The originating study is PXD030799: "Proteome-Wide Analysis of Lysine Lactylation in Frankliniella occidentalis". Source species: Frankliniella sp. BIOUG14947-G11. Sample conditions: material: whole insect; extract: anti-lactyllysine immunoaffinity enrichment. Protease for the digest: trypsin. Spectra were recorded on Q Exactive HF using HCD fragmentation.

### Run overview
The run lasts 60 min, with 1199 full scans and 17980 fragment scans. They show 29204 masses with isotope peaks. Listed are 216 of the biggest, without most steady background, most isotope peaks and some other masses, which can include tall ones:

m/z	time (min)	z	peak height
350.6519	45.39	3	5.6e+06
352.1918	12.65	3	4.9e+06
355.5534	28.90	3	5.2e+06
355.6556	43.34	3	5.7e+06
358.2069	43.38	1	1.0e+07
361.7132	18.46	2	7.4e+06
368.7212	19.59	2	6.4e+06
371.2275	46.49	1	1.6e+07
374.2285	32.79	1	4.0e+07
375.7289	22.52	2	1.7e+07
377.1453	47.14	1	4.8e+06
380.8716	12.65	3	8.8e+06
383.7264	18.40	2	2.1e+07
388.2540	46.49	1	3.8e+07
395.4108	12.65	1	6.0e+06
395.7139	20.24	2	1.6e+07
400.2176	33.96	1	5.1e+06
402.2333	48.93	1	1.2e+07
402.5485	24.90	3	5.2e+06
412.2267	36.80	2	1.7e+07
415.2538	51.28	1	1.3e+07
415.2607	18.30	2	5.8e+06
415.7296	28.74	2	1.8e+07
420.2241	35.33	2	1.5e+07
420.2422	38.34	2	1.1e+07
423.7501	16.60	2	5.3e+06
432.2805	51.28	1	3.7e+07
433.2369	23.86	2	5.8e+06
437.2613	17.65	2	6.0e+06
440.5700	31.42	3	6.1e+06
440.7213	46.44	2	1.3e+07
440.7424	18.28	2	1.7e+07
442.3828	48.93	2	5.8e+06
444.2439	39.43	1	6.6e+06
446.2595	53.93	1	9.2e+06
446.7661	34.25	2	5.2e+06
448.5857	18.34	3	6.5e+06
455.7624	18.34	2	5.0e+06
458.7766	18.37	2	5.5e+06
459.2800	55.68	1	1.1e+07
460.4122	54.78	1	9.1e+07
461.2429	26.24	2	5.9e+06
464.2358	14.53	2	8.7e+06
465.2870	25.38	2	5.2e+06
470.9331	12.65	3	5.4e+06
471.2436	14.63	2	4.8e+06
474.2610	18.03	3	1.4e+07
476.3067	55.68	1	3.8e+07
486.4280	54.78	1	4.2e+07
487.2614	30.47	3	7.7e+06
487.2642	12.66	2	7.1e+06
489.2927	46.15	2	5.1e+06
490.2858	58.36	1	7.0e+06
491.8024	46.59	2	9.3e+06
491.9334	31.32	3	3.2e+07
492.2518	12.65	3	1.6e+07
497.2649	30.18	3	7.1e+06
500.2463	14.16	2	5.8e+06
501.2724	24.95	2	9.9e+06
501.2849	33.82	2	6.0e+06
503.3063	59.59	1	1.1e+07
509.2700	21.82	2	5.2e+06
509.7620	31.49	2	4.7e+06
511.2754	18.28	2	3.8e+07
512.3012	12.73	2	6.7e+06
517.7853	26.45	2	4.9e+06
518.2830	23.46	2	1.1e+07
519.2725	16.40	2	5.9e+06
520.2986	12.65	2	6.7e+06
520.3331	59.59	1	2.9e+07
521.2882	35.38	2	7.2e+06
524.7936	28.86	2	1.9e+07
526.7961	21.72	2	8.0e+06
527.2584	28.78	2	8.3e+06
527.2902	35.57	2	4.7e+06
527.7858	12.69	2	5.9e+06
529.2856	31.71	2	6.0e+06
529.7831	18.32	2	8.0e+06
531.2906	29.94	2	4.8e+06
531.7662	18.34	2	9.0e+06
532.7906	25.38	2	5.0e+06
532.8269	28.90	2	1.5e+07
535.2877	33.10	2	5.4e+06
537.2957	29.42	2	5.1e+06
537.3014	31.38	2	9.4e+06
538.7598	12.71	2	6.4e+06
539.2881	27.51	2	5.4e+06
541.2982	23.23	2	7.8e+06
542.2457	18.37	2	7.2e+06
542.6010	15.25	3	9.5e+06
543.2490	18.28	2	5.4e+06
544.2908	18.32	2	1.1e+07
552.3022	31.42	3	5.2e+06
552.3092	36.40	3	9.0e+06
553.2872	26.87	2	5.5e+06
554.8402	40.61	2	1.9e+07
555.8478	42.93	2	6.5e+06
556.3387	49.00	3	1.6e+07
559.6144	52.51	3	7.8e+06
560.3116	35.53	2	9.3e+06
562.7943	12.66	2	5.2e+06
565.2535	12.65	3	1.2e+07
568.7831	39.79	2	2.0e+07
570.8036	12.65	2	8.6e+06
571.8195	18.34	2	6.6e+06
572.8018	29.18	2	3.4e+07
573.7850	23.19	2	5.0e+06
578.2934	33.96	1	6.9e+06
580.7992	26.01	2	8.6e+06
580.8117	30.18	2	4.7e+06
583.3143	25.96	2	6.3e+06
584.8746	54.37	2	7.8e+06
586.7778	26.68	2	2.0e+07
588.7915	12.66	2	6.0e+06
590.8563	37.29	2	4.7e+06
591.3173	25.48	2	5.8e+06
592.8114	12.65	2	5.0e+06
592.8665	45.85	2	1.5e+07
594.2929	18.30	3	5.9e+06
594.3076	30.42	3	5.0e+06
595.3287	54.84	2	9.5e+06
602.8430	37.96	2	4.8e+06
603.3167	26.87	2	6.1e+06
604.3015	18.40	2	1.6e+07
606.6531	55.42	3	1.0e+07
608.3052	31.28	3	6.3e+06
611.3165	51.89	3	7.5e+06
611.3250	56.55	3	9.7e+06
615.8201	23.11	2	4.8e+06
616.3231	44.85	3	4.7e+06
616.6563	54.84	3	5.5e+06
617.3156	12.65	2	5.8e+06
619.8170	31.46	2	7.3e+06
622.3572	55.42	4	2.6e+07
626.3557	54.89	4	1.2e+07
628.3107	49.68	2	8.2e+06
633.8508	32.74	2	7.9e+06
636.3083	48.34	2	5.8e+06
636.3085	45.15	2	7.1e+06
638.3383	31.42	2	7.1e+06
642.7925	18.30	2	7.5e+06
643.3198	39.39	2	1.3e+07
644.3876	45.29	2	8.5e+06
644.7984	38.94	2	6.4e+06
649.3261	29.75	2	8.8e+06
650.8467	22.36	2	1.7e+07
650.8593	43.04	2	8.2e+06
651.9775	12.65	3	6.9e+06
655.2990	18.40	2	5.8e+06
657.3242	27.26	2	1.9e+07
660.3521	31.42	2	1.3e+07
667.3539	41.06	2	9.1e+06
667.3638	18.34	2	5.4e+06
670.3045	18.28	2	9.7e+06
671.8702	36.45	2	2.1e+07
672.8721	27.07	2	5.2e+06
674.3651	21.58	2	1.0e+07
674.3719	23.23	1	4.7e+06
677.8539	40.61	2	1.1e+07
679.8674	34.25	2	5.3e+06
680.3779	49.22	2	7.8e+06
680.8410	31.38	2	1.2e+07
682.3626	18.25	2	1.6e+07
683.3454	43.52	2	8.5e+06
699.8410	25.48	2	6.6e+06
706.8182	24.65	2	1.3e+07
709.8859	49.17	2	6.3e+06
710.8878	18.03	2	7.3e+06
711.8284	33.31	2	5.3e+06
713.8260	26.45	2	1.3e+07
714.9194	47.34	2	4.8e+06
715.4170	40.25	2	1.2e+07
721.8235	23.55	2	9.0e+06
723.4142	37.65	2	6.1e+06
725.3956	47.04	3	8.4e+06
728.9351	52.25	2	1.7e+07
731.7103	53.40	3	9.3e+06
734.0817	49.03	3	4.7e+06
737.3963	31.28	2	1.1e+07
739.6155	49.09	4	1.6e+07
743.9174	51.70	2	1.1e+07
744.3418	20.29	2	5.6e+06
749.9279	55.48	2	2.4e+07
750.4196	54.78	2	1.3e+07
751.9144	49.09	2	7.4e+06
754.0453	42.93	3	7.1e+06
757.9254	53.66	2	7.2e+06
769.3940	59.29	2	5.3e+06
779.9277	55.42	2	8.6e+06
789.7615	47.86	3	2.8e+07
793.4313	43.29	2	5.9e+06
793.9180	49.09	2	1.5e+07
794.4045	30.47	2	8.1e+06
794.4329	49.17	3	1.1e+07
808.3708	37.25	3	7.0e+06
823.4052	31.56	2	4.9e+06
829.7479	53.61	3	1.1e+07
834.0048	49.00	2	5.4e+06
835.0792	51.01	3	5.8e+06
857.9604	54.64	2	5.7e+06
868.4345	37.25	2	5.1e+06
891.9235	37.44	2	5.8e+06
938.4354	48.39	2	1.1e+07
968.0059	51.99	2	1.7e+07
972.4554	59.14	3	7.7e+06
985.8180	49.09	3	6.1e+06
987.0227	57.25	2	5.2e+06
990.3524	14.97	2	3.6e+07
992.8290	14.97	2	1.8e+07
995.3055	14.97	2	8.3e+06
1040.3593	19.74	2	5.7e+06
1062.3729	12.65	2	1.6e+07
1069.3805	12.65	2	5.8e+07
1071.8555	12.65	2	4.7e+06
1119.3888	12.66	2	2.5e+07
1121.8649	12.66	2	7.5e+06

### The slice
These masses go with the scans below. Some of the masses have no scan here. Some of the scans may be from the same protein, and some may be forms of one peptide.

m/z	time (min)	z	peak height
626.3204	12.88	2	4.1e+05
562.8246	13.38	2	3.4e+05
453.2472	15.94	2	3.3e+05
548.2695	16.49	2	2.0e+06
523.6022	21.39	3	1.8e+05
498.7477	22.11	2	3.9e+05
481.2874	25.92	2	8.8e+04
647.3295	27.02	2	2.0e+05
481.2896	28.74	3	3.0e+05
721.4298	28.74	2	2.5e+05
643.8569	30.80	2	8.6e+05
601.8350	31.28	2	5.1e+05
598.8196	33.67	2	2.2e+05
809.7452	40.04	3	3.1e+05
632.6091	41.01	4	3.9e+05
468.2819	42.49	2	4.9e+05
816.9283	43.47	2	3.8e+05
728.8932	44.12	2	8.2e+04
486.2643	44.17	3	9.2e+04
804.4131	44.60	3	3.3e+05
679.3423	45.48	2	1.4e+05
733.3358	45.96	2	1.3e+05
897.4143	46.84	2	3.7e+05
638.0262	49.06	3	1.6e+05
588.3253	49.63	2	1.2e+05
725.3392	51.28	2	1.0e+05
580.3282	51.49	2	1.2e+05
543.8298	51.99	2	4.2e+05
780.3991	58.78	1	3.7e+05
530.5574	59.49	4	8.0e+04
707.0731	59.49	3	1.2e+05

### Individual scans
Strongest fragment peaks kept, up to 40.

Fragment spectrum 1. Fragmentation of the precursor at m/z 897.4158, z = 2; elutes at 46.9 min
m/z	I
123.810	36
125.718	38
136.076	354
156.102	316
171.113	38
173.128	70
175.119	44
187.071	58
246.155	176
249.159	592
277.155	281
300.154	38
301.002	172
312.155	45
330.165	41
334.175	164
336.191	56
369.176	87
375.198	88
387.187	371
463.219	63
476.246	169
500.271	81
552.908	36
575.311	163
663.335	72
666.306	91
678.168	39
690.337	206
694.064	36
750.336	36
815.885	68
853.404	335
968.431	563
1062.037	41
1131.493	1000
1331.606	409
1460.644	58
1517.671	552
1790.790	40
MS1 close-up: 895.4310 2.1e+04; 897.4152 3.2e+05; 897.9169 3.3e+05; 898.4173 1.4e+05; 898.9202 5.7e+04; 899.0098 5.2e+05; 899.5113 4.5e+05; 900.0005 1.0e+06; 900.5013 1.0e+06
Matches:
* YLGEK[+72.0211]YDYDVTEAR (prob. 0.90)
Protein: Translation elongation factor 2 (LOC113213389, A0A6J1T4J1, Frankliniella occidentalis)
Ions assigned: 175.119 (y1), 246.155 (y2), 375.198 (y3), 476.246 (y4), 575.311 (y5), 690.337 (y6), 853.404 (y7), 968.431 (y8), 1131.493 (y9), 1331.606 (y10), 666.306 (y10²⁺), 1460.644 (y11), 1517.671 (y12), 815.885 (y13²⁺), 277.155 (b2), 334.175 (b3), 463.219 (b4), 663.335 (b5), 750.336 (y12-H2O²⁺), 249.159 (a2), 171.113 (internal LG), 187.071 (internal GE), 300.154 (internal LGE), 312.155 (internal EK[+72.0211]-H2O), 330.165 (internal EK[+72.0211]), 369.176 (internal GEK[+72.0211]-H2O), 387.187 (internal GEK[+72.0211]), 500.271 (internal LGEK[+72.0211]), 136.076 (Imm-Y)

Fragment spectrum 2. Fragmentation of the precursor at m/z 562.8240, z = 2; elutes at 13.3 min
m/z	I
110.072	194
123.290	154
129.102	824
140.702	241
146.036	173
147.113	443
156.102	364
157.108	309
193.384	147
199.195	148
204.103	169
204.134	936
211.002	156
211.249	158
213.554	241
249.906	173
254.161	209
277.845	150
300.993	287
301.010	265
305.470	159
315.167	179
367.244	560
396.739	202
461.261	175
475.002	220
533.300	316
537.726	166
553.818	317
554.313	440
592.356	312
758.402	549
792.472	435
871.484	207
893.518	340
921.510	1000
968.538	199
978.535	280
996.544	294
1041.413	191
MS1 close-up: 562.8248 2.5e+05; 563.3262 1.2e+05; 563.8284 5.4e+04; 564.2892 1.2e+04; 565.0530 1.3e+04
Matches:
* RPLPQK[+72.0211]EGK (prob. 0.90)
Protein: 40S ribosomal protein S6 (LOC113210896, A0A6J1SZV4, Frankliniella occidentalis)
Ions assigned: 147.113 (y1), 204.134 (y2), 758.402 (y6), 871.484 (y7), 968.538 (y8), 254.161 (b2), 367.244 (b3), 592.356 (b5), 792.472 (b6), 396.739 (b6²⁺), 921.510 (b7), 461.261 (b7²⁺), 978.535 (b8), 129.102 (y1-H2O), 315.167 (y3-H2O), 893.518 (a7), 553.818 (parent-H2O²⁺), 554.313 (parent-NH3²⁺)

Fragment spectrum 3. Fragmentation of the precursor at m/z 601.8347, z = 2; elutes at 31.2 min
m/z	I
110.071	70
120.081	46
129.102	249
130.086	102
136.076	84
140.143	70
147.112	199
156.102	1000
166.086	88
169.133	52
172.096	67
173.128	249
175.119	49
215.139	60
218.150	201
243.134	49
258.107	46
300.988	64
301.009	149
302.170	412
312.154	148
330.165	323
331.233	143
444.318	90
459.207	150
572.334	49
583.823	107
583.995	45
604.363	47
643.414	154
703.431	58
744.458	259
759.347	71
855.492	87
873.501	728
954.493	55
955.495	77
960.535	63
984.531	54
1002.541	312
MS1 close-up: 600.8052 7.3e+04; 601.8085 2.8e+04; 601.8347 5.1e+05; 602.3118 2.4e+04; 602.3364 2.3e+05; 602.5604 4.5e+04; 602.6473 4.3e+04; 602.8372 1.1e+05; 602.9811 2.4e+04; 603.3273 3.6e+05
Matches:
* K[+72.0211]EETAQLLAK (prob. 0.90)
Protein: Translation elongation factor 2 (LOC113213389, A0A6J1T4J1, Frankliniella occidentalis)
Ions assigned: 147.112 (y1), 218.150 (y2), 331.233 (y3), 444.318 (y4), 643.414 (y6), 744.458 (y7), 873.501 (y8), 1002.541 (y9), 330.165 (b2), 459.207 (b3), 759.347 (b6), 129.102 (y1-H2O), 130.086 (y1-NH3), 855.492 (y8-H2O), 984.531 (y9-H2O), 312.154 (b2-H2O), 173.128 (a1), 302.170 (a2)

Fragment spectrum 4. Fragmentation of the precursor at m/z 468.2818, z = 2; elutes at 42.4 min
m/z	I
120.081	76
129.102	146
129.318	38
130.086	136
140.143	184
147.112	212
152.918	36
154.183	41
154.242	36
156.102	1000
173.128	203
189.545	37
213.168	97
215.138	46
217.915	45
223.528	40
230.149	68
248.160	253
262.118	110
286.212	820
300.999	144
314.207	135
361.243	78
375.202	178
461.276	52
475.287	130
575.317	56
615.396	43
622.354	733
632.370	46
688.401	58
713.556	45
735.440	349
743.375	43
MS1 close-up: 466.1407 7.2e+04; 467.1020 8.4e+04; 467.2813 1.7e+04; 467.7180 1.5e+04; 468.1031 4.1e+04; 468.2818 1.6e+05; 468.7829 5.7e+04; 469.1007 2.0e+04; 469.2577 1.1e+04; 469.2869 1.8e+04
Matches:
* K[+72.0211]LFNLTK (prob. 0.90)
Protein: 40S ribosomal protein S6 (LOC113210896, A0A6J1SZV4, Frankliniella occidentalis)
Ions assigned: 147.112 (y1), 248.160 (y2), 361.243 (y3), 475.287 (y4), 622.354 (y5), 735.440 (y6), 314.207 (b2), 461.276 (b3), 575.317 (b4), 688.401 (b5), 129.102 (y1-H2O), 130.086 (y1-NH3), 230.149 (y2-H2O), 173.128 (a1), 286.212 (a2), 215.138 (internal LT), 262.118 (internal FN), 375.202 (internal LFN), 120.081 (Imm-F)

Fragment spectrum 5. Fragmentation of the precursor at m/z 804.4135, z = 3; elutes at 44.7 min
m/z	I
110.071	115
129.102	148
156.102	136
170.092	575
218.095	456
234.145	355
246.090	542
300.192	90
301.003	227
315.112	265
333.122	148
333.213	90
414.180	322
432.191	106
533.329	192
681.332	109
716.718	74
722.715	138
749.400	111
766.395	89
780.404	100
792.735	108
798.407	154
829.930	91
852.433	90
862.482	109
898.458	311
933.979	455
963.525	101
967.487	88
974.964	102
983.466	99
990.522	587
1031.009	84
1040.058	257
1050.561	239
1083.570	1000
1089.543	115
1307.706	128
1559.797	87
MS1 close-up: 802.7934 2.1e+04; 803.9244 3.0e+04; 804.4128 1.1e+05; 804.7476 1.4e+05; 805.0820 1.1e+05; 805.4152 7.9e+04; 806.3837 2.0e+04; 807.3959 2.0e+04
Matches:
* NMSVIAHVDHGK[+72.0211]STLTDSLVSK (prob. 0.85)
* other (prob. 0.15)
Protein: Translation elongation factor 2 (LOC113213389, A0A6J1T4J1, Frankliniella occidentalis)
Ions assigned: 234.145 (y2), 333.213 (y3), 533.329 (y5), 749.400 (y7), 862.482 (y8), 963.525 (y9), 1050.561 (y10), 1307.706 (y12), 1559.797 (y14), 780.404 (y14²⁺), 829.930 (y15²⁺), 898.458 (y16²⁺), 933.979 (y17²⁺), 990.522 (y18²⁺), 1040.058 (y19²⁺), 1083.570 (y20²⁺), 722.715 (y20³⁺), 766.395 (y21³⁺), 246.090 (b2), 333.122 (b3), 432.191 (b4), 852.433 (b8), 681.332 (b12²⁺), 983.466 (b18²⁺), 1089.543 (b20²⁺), 129.102 (y1-H2O), 315.112 (b3-H2O), 414.180 (b4-H2O), 974.964 (b18-NH3²⁺), 1031.009 (b19-H2O²⁺), 218.095 (a2), 798.407 (parent-H2O³⁺), 300.192 (internal SVI), 110.071 (Imm-H)

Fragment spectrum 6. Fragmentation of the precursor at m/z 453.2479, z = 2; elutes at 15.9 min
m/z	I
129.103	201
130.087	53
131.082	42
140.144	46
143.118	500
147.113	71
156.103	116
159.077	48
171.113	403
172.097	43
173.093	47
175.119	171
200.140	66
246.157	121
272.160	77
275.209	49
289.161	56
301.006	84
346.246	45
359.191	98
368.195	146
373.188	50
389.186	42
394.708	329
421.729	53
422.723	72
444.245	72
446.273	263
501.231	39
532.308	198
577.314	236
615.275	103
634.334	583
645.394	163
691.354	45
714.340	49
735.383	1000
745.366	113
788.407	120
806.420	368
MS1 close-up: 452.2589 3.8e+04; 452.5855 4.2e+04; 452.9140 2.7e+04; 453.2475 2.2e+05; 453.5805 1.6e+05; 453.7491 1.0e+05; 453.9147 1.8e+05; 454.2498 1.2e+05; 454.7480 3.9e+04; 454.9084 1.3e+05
Matches:
* VATGMK[+72.0211]AR (prob. 0.90)
Protein: Translation elongation factor 2 (LOC113213389, A0A6J1T4J1, Frankliniella occidentalis)
Ions assigned: 175.119 (y1), 246.157 (y2), 446.273 (y3), 577.314 (y4), 289.161 (y4²⁺), 634.334 (y5), 735.383 (y6), 368.195 (y6²⁺), 806.420 (y7), 171.113 (b2), 272.160 (b3), 359.191 (y6-H2O²⁺), 788.407 (y7-H2O), 394.708 (y7-H2O²⁺), 143.118 (a2), 444.245 (parent-H2O²⁺), 131.082 (internal TG-CO), 159.077 (internal TG), 173.093 (internal AT), 389.186 (internal GMK[+72.0211])

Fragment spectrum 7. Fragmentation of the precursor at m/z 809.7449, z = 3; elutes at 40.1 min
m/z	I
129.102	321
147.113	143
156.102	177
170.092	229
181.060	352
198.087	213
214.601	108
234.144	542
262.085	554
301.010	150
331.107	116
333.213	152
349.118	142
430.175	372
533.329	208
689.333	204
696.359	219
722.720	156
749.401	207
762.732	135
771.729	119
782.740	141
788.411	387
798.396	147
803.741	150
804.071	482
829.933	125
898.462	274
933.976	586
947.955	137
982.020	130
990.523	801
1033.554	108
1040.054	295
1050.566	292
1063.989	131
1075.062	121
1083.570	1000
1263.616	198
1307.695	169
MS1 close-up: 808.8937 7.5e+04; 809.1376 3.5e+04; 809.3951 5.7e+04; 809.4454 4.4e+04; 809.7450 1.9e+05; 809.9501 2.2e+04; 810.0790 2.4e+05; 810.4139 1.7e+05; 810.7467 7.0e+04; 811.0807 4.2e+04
Compared with scan 5, this peptide measures about 15.99 Da heavier. Recurring here: scan 5's y12, y15²⁺, y16²⁺, y17²⁺, y18²⁺, y19²⁺, y20²⁺ and y20³⁺. Moved by the same mass, divided by the ion's charge: scan 5's b2 to 262.085, b3 to 349.118, b12²⁺ to 689.333, y21³⁺ to 771.729.
Matches:
* NM[+15.9949]SVIAHVDHGK[+72.0211]STLTDSLVSK (prob. 0.85)
* other (prob. 0.15)
Protein: Translation elongation factor 2 (LOC113213389, A0A6J1T4J1, Frankliniella occidentalis)
Ions assigned: 147.113 (y1), 234.144 (y2), 333.213 (y3), 533.329 (y5), 749.401 (y7), 1050.566 (y10), 1307.695 (y12), 829.933 (y15²⁺), 898.462 (y16²⁺), 933.976 (y17²⁺), 990.523 (y18²⁺), 1040.054 (y19²⁺), 1083.570 (y20²⁺), 722.720 (y20³⁺), 771.729 (y21³⁺), 262.085 (b2), 349.118 (b3), 689.333 (b12²⁺), 947.955 (b17²⁺), 129.102 (y1-H2O), 1075.062 (y20-NH3²⁺), 198.087 (b2-CH4SO), 331.107 (b3-H2O), 430.175 (b4-H2O), 788.411 (parent-CH4SO³⁺), 803.741 (parent-H2O³⁺), 804.071 (parent-NH3³⁺)

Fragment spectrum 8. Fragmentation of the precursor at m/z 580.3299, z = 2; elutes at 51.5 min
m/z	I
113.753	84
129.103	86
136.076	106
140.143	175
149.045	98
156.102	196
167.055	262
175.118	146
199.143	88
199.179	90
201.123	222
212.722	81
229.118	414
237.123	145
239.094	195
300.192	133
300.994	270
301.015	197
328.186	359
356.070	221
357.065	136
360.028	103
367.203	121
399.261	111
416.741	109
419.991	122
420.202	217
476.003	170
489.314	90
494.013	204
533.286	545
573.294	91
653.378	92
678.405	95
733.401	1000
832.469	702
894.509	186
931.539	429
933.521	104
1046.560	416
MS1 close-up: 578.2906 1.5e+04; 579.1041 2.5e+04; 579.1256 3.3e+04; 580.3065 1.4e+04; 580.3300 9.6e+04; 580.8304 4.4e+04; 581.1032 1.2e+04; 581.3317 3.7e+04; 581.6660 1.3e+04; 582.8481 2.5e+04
Matches:
* IDVVK[+72.0211]LMNR (prob. 0.90)
Protein: Translation elongation factor 2 (LOC113213389, A0A6J1T4J1, Frankliniella occidentalis)
Ions assigned: 175.118 (y1), 420.202 (y3), 533.286 (y4), 733.401 (y5), 367.203 (y5²⁺), 832.469 (y6), 416.741 (y6²⁺), 931.539 (y7), 1046.560 (y8), 229.118 (b2), 328.186 (b3), 201.123 (a2), 300.192 (a3), 199.143 (internal VV), 399.261 (internal VVK[+72.0211])

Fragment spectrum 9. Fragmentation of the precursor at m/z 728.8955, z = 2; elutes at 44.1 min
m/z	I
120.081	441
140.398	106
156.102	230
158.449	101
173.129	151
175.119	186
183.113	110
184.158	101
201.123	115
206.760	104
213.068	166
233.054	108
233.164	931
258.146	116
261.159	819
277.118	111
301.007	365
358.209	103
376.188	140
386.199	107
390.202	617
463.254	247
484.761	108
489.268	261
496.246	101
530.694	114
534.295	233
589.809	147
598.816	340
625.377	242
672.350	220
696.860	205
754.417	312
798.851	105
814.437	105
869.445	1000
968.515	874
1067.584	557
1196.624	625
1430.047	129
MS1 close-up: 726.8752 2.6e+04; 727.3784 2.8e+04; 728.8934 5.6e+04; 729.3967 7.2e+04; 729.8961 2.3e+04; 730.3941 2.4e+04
Matches:
* LFEVVDEHK[+72.0211]LR (prob. 0.90)
Protein: 40S ribosomal protein S6 (LOC113210896, A0A6J1SZV4, Frankliniella occidentalis)
Ions assigned: 175.119 (y1), 625.377 (y4), 754.417 (y5), 869.445 (y6), 968.515 (y7), 484.761 (y7²⁺), 1067.584 (y8), 534.295 (y8²⁺), 1196.624 (y9), 598.816 (y9²⁺), 672.350 (y10²⁺), 261.159 (b2), 390.202 (b3), 489.268 (b4), 589.809 (y9-H2O²⁺), 233.164 (a2), 277.118 (internal FE), 376.188 (internal FEV), 120.081 (Imm-F)

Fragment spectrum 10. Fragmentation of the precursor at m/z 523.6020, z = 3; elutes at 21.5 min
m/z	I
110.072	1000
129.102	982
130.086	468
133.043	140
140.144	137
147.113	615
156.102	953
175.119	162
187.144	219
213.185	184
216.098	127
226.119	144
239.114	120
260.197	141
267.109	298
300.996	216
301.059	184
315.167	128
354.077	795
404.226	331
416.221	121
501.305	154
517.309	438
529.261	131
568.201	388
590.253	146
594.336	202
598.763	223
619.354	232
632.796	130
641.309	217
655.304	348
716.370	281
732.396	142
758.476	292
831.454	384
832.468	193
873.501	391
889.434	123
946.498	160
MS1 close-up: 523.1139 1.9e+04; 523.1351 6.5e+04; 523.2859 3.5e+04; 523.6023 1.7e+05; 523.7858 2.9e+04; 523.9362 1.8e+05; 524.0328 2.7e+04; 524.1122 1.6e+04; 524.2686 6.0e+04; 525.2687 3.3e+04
Matches:
* HEDADKDGK[+72.0211]QLLK (prob. 0.85)
* other (prob. 0.15)
Protein: Translation elongation factor 2 (LOC113213389, A0A6J1T4J1, Frankliniella occidentalis)
Ions assigned: 147.113 (y1), 260.197 (y2), 187.144 (y3²⁺), 758.476 (y6), 873.501 (y7), 501.305 (y8²⁺), 594.336 (y10²⁺), 716.370 (y12²⁺), 267.109 (b2), 568.201 (b5), 598.763 (b10²⁺), 655.304 (b11²⁺), 129.102 (y1-H2O), 130.086 (y1-NH3), 590.253 (b10-NH3²⁺), 239.114 (a2), 315.167 (internal ADK), 110.072 (Imm-H)

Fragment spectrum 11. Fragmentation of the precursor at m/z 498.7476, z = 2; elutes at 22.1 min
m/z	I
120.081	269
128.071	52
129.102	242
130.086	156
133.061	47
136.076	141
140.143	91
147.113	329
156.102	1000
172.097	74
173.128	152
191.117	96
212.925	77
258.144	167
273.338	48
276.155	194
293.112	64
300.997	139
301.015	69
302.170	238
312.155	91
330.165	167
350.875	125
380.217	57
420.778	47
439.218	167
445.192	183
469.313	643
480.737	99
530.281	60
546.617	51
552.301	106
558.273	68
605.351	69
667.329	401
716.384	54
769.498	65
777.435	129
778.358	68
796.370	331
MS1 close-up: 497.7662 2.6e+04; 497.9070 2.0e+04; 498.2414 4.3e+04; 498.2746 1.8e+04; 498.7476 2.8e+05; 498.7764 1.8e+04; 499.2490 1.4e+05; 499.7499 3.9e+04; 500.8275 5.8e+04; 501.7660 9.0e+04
Matches:
* K[+72.0211]EDLYEK (prob. 0.90)
Protein: Translation elongation factor 2 (LOC113213389, A0A6J1T4J1, Frankliniella occidentalis)
Ions assigned: 147.113 (y1), 276.155 (y2), 439.218 (y3), 552.301 (y4), 667.329 (y5), 796.370 (y6), 330.165 (b2), 445.192 (b3), 558.273 (b4), 129.102 (y1-H2O), 130.086 (y1-NH3), 258.144 (y2-H2O), 778.358 (y6-H2O), 312.155 (b2-H2O), 173.128 (a1), 302.170 (a2), 530.281 (a4), 293.112 (internal YE), 136.076 (Imm-Y)

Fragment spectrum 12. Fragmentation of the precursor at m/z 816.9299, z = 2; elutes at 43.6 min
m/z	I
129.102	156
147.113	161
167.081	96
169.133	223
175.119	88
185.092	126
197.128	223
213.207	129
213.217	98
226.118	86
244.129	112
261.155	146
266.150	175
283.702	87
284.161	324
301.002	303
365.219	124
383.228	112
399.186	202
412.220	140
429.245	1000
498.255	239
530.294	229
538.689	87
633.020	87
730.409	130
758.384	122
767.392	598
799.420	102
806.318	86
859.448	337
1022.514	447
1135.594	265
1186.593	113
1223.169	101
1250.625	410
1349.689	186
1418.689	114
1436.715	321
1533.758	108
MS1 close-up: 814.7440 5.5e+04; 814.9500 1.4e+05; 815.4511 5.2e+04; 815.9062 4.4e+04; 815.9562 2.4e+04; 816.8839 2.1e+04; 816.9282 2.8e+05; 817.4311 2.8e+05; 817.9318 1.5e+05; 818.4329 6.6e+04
Matches:
* VPSVDLYEK[+72.0211]TPANK (prob. 0.90)
Protein: Peroxiredoxin-5 (LOC113207624, A0A6J1SH59, Frankliniella occidentalis)
Ions assigned: 147.113 (y1), 261.155 (y2), 429.245 (y4), 530.294 (y5), 730.409 (y6), 859.448 (y7), 1022.514 (y8), 1135.594 (y9), 1250.625 (y10), 1349.689 (y11), 1436.715 (y12), 767.392 (y13²⁺), 197.128 (b2), 284.161 (b3), 383.228 (b4), 498.255 (b5), 129.102 (y1-H2O), 244.129 (y2-NH3), 412.220 (y4-NH3), 758.384 (y13-H2O²⁺), 266.150 (b3-H2O), 365.219 (b4-H2O), 1186.593 (b10-H2O), 169.133 (a2), 167.081 (internal PS-H2O), 185.092 (internal PS), 399.186 (internal PSVD)

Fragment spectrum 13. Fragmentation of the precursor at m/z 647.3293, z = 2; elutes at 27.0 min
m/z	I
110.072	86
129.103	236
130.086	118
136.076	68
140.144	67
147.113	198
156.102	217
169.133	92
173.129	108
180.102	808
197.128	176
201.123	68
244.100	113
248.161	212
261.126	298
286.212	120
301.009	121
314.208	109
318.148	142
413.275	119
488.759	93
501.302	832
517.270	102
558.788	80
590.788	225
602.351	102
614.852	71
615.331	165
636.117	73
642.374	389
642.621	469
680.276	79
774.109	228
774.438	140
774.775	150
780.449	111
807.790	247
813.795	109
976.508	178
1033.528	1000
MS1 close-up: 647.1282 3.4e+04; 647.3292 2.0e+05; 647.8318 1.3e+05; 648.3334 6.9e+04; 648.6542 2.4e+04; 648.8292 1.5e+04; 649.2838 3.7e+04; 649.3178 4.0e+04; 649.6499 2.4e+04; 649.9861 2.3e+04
Matches:
* IM[+15.9949]GPNYTPGK[+72.0211]K (prob. 0.85)
* other (prob. 0.15)
Protein: Translation elongation factor 2 (LOC113213389, A0A6J1T4J1, Frankliniella occidentalis)
Ions assigned: 147.113 (y1), 501.302 (y4), 602.351 (y5), 976.508 (y8), 488.759 (y8²⁺), 1033.528 (y9), 517.270 (y9²⁺), 590.788 (y10²⁺), 261.126 (b2), 318.148 (b3), 129.103 (y1-H2O), 130.086 (y1-NH3), 558.788 (y10-CH4SO²⁺), 197.128 (b2-CH4SO), 615.331 (parent-CH4SO²⁺), 136.076 (Imm-Y)

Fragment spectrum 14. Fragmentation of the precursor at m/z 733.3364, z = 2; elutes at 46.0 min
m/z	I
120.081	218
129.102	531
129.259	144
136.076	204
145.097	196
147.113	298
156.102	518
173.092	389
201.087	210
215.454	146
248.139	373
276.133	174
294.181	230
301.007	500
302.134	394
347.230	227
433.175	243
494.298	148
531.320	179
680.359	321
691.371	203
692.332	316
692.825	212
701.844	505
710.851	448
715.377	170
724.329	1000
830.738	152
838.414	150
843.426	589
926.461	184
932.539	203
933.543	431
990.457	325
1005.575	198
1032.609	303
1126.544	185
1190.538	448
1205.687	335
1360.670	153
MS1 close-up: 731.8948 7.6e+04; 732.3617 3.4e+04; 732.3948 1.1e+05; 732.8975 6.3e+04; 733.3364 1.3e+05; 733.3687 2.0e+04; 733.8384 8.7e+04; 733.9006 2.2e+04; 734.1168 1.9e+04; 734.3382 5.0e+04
Matches:
* QFAEM[+15.9949]YADK[+72.0211]FK (prob. 0.90)
Protein: Translation elongation factor 2 (LOC113213389, A0A6J1T4J1, Frankliniella occidentalis)
Ions assigned: 147.113 (y1), 294.181 (y2), 494.298 (y3), 680.359 (y5), 843.426 (y6), 990.457 (y7), 1190.538 (y9), 276.133 (b2), 129.102 (y1-H2O), 926.461 (y7-CH4SO), 1126.544 (y9-CH4SO), 248.139 (a2), 724.329 (parent-H2O²⁺), 120.081 (Imm-F), 136.076 (Imm-Y)

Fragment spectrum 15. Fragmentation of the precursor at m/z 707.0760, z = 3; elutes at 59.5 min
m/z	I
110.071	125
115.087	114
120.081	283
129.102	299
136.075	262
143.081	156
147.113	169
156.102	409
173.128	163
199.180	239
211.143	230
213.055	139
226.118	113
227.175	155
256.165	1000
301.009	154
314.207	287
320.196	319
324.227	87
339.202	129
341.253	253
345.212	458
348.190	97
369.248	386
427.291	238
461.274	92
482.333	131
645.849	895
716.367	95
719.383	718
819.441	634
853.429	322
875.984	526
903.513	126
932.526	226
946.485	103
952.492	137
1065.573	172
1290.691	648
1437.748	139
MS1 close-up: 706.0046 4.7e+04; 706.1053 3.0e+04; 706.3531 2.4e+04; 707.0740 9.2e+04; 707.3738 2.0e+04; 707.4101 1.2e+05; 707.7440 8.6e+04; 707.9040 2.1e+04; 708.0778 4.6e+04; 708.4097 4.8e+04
Matches:
* AALLLK[+72.0211]FPQLVHFSHPTK (prob. 0.90)
Protein: Epoxide hydrolase (LOC113206119, A0A6J1SGX5, Frankliniella occidentalis)
Ions assigned: 147.113 (y1), 345.212 (y3), 716.367 (y6), 853.429 (y7), 952.492 (y8), 1065.573 (y9), 1290.691 (y11), 645.849 (y11²⁺), 1437.748 (y12), 719.383 (y12²⁺), 819.441 (y13²⁺), 875.984 (y14²⁺), 932.526 (y15²⁺), 143.081 (b2), 256.165 (b3), 369.248 (b4), 482.333 (b5), 129.102 (y1-H2O), 115.087 (a2), 341.253 (a4), 199.180 (internal LL-CO), 226.118 (internal PQ), 227.175 (internal LL), 314.207 (internal LK[+72.0211]), 320.196 (internal K[+72.0211]F-CO), 339.202 (internal PQL), 348.190 (internal K[+72.0211]F), 427.291 (internal LLK[+72.0211]), 461.274 (internal LK[+72.0211]F), 110.071 (Imm-H), 120.081 (Imm-F)

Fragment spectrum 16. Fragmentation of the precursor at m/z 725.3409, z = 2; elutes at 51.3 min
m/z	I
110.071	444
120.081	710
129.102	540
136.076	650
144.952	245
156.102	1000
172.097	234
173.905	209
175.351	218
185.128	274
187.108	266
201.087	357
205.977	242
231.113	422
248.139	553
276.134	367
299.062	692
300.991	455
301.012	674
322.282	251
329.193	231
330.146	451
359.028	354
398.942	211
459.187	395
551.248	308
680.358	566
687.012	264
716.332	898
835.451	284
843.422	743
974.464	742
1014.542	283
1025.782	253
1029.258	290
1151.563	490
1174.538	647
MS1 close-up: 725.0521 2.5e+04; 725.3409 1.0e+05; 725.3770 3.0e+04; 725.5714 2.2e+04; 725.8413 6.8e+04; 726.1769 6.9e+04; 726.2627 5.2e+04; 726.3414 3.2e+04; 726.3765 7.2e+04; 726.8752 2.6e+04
Matches:
* QFAEMYADK[+72.0211]FK (prob. 0.35)
* other (prob. 0.65)
Protein: Translation elongation factor 2 (LOC113213389, A0A6J1T4J1, Frankliniella occidentalis), if the peptide is right
Ions assigned: 680.358 (y5), 843.422 (y6), 974.464 (y7), 1174.538 (y9), 276.134 (b2), 129.102 (y1-H2O), 330.146 (b3-NH3), 459.187 (b4-NH3), 248.139 (a2), 716.332 (parent-H2O²⁺), 201.087 (internal AE), 120.081 (Imm-F), 136.076 (Imm-Y)

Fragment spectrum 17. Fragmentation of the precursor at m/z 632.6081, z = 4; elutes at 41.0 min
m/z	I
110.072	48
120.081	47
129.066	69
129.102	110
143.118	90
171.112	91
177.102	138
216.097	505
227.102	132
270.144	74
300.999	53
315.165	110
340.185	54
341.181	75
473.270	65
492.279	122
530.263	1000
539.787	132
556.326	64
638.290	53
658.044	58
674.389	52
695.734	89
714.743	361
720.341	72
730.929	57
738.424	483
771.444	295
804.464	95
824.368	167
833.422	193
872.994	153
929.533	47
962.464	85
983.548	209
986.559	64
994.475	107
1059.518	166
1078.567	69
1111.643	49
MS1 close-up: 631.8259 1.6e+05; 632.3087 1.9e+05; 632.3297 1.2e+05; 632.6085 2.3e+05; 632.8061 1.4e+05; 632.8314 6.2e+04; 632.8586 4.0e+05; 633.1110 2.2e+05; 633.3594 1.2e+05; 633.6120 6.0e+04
Matches:
* TNVAGLNLHFIHVKPK[+72.0211]NVPAGTK (prob. 0.80)
* other (prob. 0.20)
Protein: Epoxide hydrolase (LOC113206119, A0A6J1SGX5, Frankliniella occidentalis), if the peptide is right
Ions assigned: 473.270 (y5), 983.548 (y9), 492.279 (y9²⁺), 1111.643 (y10), 556.326 (y10²⁺), 674.389 (y12²⁺), 730.929 (y13²⁺), 804.464 (y14²⁺), 872.994 (y15²⁺), 929.533 (y16²⁺), 986.559 (y17²⁺), 658.044 (y17³⁺), 695.734 (y18³⁺), 714.743 (y19³⁺), 738.424 (y20³⁺), 771.444 (y21³⁺), 216.097 (b2), 315.165 (b3), 129.102 (y1-H2O), 129.066 (internal AG), 143.118 (internal VA-CO), 171.112 (internal VA), 110.072 (Imm-H), 120.081 (Imm-F)

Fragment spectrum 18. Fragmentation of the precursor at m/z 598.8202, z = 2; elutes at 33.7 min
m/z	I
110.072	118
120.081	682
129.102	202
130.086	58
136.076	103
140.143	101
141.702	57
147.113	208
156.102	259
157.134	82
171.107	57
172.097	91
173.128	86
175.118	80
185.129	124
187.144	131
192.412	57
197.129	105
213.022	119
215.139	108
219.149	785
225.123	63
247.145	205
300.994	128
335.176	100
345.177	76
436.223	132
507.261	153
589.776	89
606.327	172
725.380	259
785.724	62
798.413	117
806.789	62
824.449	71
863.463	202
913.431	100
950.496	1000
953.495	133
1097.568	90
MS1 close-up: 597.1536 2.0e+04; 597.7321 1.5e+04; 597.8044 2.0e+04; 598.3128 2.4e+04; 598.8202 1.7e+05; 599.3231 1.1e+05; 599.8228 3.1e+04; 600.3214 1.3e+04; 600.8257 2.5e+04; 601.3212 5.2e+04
Matches:
* VFSGK[+72.0211]VATGMK (prob. 0.90)
Protein: Translation elongation factor 2 (LOC113213389, A0A6J1T4J1, Frankliniella occidentalis)
Ions assigned: 147.113 (y1), 335.176 (y3), 436.223 (y4), 507.261 (y5), 606.327 (y6), 863.463 (y8), 950.496 (y9), 1097.568 (y10), 247.145 (b2), 129.102 (y1-H2O), 130.086 (y1-NH3), 219.149 (a2), 345.177 (internal SGK[+72.0211]), 120.081 (Imm-F)

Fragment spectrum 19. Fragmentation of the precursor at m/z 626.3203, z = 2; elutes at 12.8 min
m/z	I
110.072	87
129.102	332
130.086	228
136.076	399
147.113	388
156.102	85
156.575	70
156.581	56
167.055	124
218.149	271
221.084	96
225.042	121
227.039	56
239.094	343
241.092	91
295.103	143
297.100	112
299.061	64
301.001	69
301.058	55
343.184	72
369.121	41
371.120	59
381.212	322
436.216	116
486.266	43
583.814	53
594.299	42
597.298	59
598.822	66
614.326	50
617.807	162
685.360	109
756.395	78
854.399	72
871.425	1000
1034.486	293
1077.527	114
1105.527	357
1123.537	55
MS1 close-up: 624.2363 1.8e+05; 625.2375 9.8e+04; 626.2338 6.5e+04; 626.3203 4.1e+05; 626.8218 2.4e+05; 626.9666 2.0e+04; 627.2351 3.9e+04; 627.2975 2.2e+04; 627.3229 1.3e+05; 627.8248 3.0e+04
Matches:
* RK[+72.0211]EQAADYAK (prob. 0.90)
Protein: 40S ribosomal protein S6 (LOC113210896, A0A6J1SZV4, Frankliniella occidentalis)
Ions assigned: 147.113 (y1), 218.149 (y2), 381.212 (y3), 486.266 (b3), 614.326 (b4), 685.360 (b5), 343.184 (b5²⁺), 756.395 (b6), 871.425 (b7), 436.216 (b7²⁺), 1034.486 (b8), 1105.527 (b9), 129.102 (y1-H2O), 130.086 (y1-NH3), 1077.527 (y9-H2O), 597.298 (b4-NH3), 854.399 (b7-NH3), 617.807 (parent-NH3²⁺), 136.076 (Imm-Y)

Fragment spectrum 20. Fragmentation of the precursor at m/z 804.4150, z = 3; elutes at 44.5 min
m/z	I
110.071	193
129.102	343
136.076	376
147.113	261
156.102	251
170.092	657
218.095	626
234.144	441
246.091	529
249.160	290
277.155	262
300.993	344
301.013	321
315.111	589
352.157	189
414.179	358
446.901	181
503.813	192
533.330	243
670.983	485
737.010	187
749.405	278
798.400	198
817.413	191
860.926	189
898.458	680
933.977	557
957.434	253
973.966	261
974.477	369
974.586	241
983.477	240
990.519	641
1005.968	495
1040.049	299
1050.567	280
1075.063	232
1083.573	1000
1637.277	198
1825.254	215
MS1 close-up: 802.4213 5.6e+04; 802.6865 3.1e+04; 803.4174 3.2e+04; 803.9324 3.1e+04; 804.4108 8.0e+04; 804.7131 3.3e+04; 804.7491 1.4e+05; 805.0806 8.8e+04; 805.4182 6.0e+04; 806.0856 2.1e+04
The same precursor as scan 5 and at about the same time. The peaks in common include that scan's y5, y7, y10, y16²⁺, y17²⁺, y18²⁺, y19²⁺ and y20²⁺.
Matches:
* NMSVIAHVDHGK[+72.0211]STLTDSLVSK (prob. 0.70)
* other (prob. 0.30)
Protein: Translation elongation factor 2 (LOC113213389, A0A6J1T4J1, Frankliniella occidentalis), if the peptide is right
Ions assigned: 147.113 (y1), 234.144 (y2), 533.330 (y5), 749.405 (y7), 1050.567 (y10), 898.458 (y16²⁺), 933.977 (y17²⁺), 990.519 (y18²⁺), 1040.049 (y19²⁺), 1083.573 (y20²⁺), 246.091 (b2), 983.477 (b18²⁺), 129.102 (y1-H2O), 1075.063 (y20-NH3²⁺), 315.111 (b3-H2O), 414.179 (b4-H2O), 974.477 (b18-H2O²⁺), 218.095 (a2), 798.400 (parent-H2O³⁺), 110.071 (Imm-H)

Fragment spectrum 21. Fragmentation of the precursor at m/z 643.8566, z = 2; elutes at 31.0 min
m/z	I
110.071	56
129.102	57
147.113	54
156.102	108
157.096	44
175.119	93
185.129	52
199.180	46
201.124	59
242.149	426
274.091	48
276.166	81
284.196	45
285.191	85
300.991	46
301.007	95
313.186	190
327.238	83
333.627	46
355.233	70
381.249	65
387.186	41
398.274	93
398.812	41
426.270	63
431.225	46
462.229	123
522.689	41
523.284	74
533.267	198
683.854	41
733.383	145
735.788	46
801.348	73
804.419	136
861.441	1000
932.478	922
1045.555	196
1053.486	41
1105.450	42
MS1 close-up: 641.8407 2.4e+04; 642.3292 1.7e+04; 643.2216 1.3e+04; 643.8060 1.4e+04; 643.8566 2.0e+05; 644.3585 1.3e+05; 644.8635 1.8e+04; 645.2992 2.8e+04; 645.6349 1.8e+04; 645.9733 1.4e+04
Matches:
* AGIIAGAK[+72.0211]AGETR (prob. 0.90)
Protein: Translation elongation factor 2 (LOC113213389, A0A6J1T4J1, Frankliniella occidentalis)
Ions assigned: 175.119 (y1), 276.166 (y2), 462.229 (y4), 533.267 (y5), 733.383 (y6), 804.419 (y7), 861.441 (y8), 431.225 (y8²⁺), 932.478 (y9), 1045.555 (y10), 523.284 (y10²⁺), 242.149 (b3), 355.233 (b4), 426.270 (b5), 327.238 (a4), 398.274 (a5), 185.129 (internal IA), 284.196 (internal GII), 313.186 (internal IAGA)

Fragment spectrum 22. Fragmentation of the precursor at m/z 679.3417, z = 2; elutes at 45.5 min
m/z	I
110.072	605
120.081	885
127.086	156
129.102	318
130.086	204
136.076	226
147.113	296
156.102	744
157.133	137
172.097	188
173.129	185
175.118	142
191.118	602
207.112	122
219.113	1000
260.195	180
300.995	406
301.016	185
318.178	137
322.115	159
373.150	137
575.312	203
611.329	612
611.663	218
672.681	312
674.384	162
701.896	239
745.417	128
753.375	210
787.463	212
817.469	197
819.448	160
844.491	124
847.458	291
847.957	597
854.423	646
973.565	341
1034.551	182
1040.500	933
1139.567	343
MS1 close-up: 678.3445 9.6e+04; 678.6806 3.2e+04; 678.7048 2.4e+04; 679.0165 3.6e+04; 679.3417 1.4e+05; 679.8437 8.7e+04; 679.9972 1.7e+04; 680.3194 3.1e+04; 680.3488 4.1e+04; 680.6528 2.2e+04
Matches:
* FAVWTNK[+72.0211]EYK (prob. 0.90)
Protein: Epoxide hydrolase (LOC113206119, A0A6J1SGX5, Frankliniella occidentalis)
Ions assigned: 147.113 (y1), 753.375 (y5), 854.423 (y6), 1040.500 (y7), 1139.567 (y8), 219.113 (b2), 318.178 (b3), 129.102 (y1-H2O), 130.086 (y1-NH3), 191.118 (a2), 120.081 (Imm-F), 136.076 (Imm-Y)

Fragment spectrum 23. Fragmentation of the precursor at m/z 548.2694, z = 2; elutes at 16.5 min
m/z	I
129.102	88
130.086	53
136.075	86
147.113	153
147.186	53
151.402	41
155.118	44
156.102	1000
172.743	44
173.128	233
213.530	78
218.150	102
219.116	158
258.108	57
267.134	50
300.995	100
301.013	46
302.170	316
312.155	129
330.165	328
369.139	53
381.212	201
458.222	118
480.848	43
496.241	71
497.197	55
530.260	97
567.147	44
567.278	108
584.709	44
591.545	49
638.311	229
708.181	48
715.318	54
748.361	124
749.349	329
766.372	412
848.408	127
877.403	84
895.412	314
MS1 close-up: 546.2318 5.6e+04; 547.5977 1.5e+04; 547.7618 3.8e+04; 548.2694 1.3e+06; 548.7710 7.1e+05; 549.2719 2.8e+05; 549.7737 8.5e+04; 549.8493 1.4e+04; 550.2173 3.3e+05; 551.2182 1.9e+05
Relative to scan 19, the neutral mass is about 156.10 Da lighter. The peaks in common include that scan's y1, y2 and y3. Shifted by that mass: that scan's b3 to 330.165 (b2 here), b4 to 458.222 (b3 here), b7 to 715.318 (b6 here).
Matches:
* K[+72.0211]EQAADYAK (prob. 0.90)
Protein: 40S ribosomal protein S6 (LOC113210896, A0A6J1SZV4, Frankliniella occidentalis)
Ions assigned: 147.113 (y1), 218.150 (y2), 381.212 (y3), 496.241 (y4), 567.278 (y5), 638.311 (y6), 766.372 (y7), 895.412 (y8), 330.165 (b2), 458.222 (b3), 715.318 (b6), 129.102 (y1-H2O), 130.086 (y1-NH3), 748.361 (y7-H2O), 749.349 (y7-NH3), 877.403 (y8-H2O), 312.155 (b2-H2O), 173.128 (a1), 302.170 (a2), 258.108 (internal EQ), 136.075 (Imm-Y)

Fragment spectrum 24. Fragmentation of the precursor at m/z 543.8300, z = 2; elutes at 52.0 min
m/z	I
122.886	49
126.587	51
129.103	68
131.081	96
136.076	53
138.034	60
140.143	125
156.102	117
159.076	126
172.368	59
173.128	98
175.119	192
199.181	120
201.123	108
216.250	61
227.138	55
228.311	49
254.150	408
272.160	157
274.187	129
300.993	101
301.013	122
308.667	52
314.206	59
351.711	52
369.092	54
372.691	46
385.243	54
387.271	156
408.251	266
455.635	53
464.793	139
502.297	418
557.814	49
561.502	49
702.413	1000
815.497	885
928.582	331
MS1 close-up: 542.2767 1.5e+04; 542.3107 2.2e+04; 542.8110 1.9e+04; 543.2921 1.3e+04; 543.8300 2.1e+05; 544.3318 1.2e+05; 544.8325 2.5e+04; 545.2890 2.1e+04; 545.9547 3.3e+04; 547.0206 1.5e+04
Matches:
* ASLLK[+72.0211]DIVR (prob. 0.90)
Protein: Eukaryotic translation initiation factor 3 subunit A (LOC113203576, A0A6J1RYV4, Frankliniella occidentalis)
Ions assigned: 175.119 (y1), 274.187 (y2), 387.271 (y3), 502.297 (y4), 702.413 (y5), 351.711 (y5²⁺), 815.497 (y6), 408.251 (y6²⁺), 928.582 (y7), 464.793 (y7²⁺), 159.076 (b2), 272.160 (b3), 385.243 (b4), 254.150 (b3-H2O), 131.081 (a2), 173.128 (internal SL-CO), 201.123 (internal SL), 314.206 (internal LK[+72.0211])

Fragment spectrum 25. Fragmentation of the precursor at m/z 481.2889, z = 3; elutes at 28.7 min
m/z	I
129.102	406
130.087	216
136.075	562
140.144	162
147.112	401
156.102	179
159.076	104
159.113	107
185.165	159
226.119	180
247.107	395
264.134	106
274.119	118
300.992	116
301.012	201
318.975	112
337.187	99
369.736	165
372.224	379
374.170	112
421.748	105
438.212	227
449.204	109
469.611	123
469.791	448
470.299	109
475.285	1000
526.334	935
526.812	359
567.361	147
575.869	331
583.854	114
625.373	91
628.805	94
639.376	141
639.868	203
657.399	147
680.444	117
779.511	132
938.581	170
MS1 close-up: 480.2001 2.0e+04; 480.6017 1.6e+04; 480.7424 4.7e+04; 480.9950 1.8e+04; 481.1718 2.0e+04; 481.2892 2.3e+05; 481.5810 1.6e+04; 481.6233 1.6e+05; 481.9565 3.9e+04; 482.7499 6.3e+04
Matches:
* QYVIK[+72.0211]RPLPQK (prob. 0.85)
* other (prob. 0.15)
Protein: 40S ribosomal protein S6 (LOC113210896, A0A6J1SZV4, Frankliniella occidentalis)
Ions assigned: 147.112 (y1), 372.224 (y3), 369.736 (y6²⁺), 938.581 (y7), 469.791 (y7²⁺), 526.334 (y8²⁺), 575.869 (y9²⁺), 657.399 (y10²⁺), 129.102 (y1-H2O), 130.087 (y1-NH3), 567.361 (y9-NH3²⁺), 274.119 (b2-H2O), 374.170 (b3-NH3), 421.748 (b6-H2O²⁺), 526.812 (b8-H2O²⁺), 639.376 (b10-H2O²⁺), 639.868 (b10-NH3²⁺), 264.134 (a2), 475.285 (parent-H2O³⁺), 226.119 (internal PQ), 136.075 (Imm-Y)

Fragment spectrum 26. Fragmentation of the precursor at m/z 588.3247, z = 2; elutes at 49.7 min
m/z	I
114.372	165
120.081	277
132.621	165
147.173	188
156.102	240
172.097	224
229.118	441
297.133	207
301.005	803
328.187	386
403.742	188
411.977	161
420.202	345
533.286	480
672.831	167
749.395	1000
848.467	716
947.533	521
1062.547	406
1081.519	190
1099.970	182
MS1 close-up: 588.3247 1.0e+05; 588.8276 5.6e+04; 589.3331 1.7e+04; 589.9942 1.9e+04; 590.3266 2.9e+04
Relative to scan 8, the neutral mass is about 15.99 Da heavier. Shared peaks include scan 8's b2 and b3. Shifted by that mass: scan 8's y5 to 749.395, y6 to 848.467, y7 to 947.533, y8 to 1062.547.
Matches:
* IDVVK[+72.0211]LM[+15.9949]NR (prob. 0.90)
Protein: Translation elongation factor 2 (LOC113213389, A0A6J1T4J1, Frankliniella occidentalis)
Ions assigned: 749.395 (y5), 848.467 (y6), 947.533 (y7), 1062.547 (y8), 229.118 (b2), 328.187 (b3)

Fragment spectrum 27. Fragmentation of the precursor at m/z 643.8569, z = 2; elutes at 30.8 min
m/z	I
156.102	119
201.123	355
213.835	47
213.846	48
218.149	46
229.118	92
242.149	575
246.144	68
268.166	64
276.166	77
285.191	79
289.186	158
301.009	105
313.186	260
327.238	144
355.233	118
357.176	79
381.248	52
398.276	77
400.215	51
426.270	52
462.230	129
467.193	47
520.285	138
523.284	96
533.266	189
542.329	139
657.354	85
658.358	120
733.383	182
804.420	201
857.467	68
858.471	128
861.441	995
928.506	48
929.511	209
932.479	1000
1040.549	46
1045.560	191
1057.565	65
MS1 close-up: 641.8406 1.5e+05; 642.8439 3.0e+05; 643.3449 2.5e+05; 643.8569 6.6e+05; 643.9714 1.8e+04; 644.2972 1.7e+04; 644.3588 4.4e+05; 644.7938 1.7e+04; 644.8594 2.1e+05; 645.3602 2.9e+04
Same precursor as scan 21 and at about the same time. Shared peaks include scan 21's y4, y5, y6, y7, y8, y9, y10 and y10²⁺.
Matches:
* AGIIAGAK[+72.0211]AGETR (prob. 0.90)
Protein: Translation elongation factor 2 (LOC113213389, A0A6J1T4J1, Frankliniella occidentalis)
Ions assigned: 276.166 (y2), 462.230 (y4), 533.266 (y5), 733.383 (y6), 804.420 (y7), 861.441 (y8), 932.479 (y9), 1045.560 (y10), 523.284 (y10²⁺), 242.149 (b3), 355.233 (b4), 426.270 (b5), 327.238 (a4), 398.276 (a5), 313.186 (internal IAGA), 400.215 (internal AGAK[+72.0211])

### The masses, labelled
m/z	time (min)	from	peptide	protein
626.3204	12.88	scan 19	RK[+72.0211]EQAADYAK	40S ribosomal protein S6 (A0A6J1SZV4)
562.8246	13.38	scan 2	RPLPQK[+72.0211]EGK	40S ribosomal protein S6 (A0A6J1SZV4)
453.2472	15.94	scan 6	VATGMK[+72.0211]AR	Translation elongation factor 2 (A0A6J1T4J1)
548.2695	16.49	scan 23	K[+72.0211]EQAADYAK	40S ribosomal protein S6 (A0A6J1SZV4)
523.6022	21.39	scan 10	HEDADKDGK[+72.0211]QLLK	Translation elongation factor 2 (A0A6J1T4J1)
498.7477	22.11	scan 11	K[+72.0211]EDLYEK	Translation elongation factor 2 (A0A6J1T4J1)
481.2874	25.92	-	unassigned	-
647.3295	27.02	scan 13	IM[+15.9949]GPNYTPGK[+72.0211]K	Translation elongation factor 2 (A0A6J1T4J1)
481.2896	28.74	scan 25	QYVIK[+72.0211]RPLPQK	40S ribosomal protein S6 (A0A6J1SZV4)
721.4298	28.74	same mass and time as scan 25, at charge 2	QYVIK[+72.0211]RPLPQK	40S ribosomal protein S6 (A0A6J1SZV4)
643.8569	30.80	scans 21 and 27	AGIIAGAK[+72.0211]AGETR	Translation elongation factor 2 (A0A6J1T4J1)
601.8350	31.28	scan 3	K[+72.0211]EETAQLLAK	Translation elongation factor 2 (A0A6J1T4J1)
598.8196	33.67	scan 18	VFSGK[+72.0211]VATGMK	Translation elongation factor 2 (A0A6J1T4J1)
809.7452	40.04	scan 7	NM[+15.9949]SVIAHVDHGK[+72.0211]STLTDSLVSK	Translation elongation factor 2 (A0A6J1T4J1)
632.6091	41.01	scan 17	TNVAGLNLHFIHVKPK[+72.0211]NVPAGTK (uncertain)	Epoxide hydrolase (A0A6J1SGX5), if the peptide is right
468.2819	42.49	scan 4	K[+72.0211]LFNLTK	40S ribosomal protein S6 (A0A6J1SZV4)
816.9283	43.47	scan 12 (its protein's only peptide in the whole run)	VPSVDLYEK[+72.0211]TPANK	Peroxiredoxin-5 (A0A6J1SH59) (rests on one peptide)
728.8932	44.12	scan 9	LFEVVDEHK[+72.0211]LR	40S ribosomal protein S6 (A0A6J1SZV4)
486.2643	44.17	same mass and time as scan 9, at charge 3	LFEVVDEHK[+72.0211]LR	40S ribosomal protein S6 (A0A6J1SZV4)
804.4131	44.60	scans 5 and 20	NMSVIAHVDHGK[+72.0211]STLTDSLVSK	Translation elongation factor 2 (A0A6J1T4J1)
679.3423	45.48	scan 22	FAVWTNK[+72.0211]EYK	Epoxide hydrolase (A0A6J1SGX5)
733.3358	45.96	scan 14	QFAEM[+15.9949]YADK[+72.0211]FK	Translation elongation factor 2 (A0A6J1T4J1)
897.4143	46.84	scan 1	YLGEK[+72.0211]YDYDVTEAR	Translation elongation factor 2 (A0A6J1T4J1)
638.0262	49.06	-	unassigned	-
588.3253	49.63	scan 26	IDVVK[+72.0211]LM[+15.9949]NR	Translation elongation factor 2 (A0A6J1T4J1)
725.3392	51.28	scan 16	QFAEMYADK[+72.0211]FK (only a guess)	Translation elongation factor 2 (A0A6J1T4J1), if the peptide is right
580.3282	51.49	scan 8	IDVVK[+72.0211]LMNR	Translation elongation factor 2 (A0A6J1T4J1)
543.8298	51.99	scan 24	ASLLK[+72.0211]DIVR	Eukaryotic translation initiation factor 3 subunit A (A0A6J1RYV4)
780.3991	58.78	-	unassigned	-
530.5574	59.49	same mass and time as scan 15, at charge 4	AALLLK[+72.0211]FPQLVHFSHPTK	Epoxide hydrolase (A0A6J1SGX5)
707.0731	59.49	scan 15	AALLLK[+72.0211]FPQLVHFSHPTK	Epoxide hydrolase (A0A6J1SGX5)

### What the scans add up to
- Scans 1, 3, 5, 6, 7, 8, 10, 11, 13, 14, 18, 21, 26 and 27: 11 peptides of Translation elongation factor 2 (LOC113213389, A0A6J1T4J1, Frankliniella occidentalis). These scans cover residues 21-55, 230-249, 295-304, 311-323, 402-431 and 620-633 of its 844 residues. Scans 16 and 20 may belong here too.
- Scans 2, 4, 9, 19, 23 and 25: 6 peptides of 40S ribosomal protein S6 (LOC113210896, A0A6J1SZV4, Frankliniella occidentalis). These scans cover residues 15-25, 143-149, 155-168 and 203-212 of its 253 residues.
- Scans 15 and 22: 2 peptides of Epoxide hydrolase (LOC113206119, A0A6J1SGX5, Frankliniella occidentalis). These scans cover residues 329-338 and 411-428 of its 459 residues. Scan 17 may belong here too.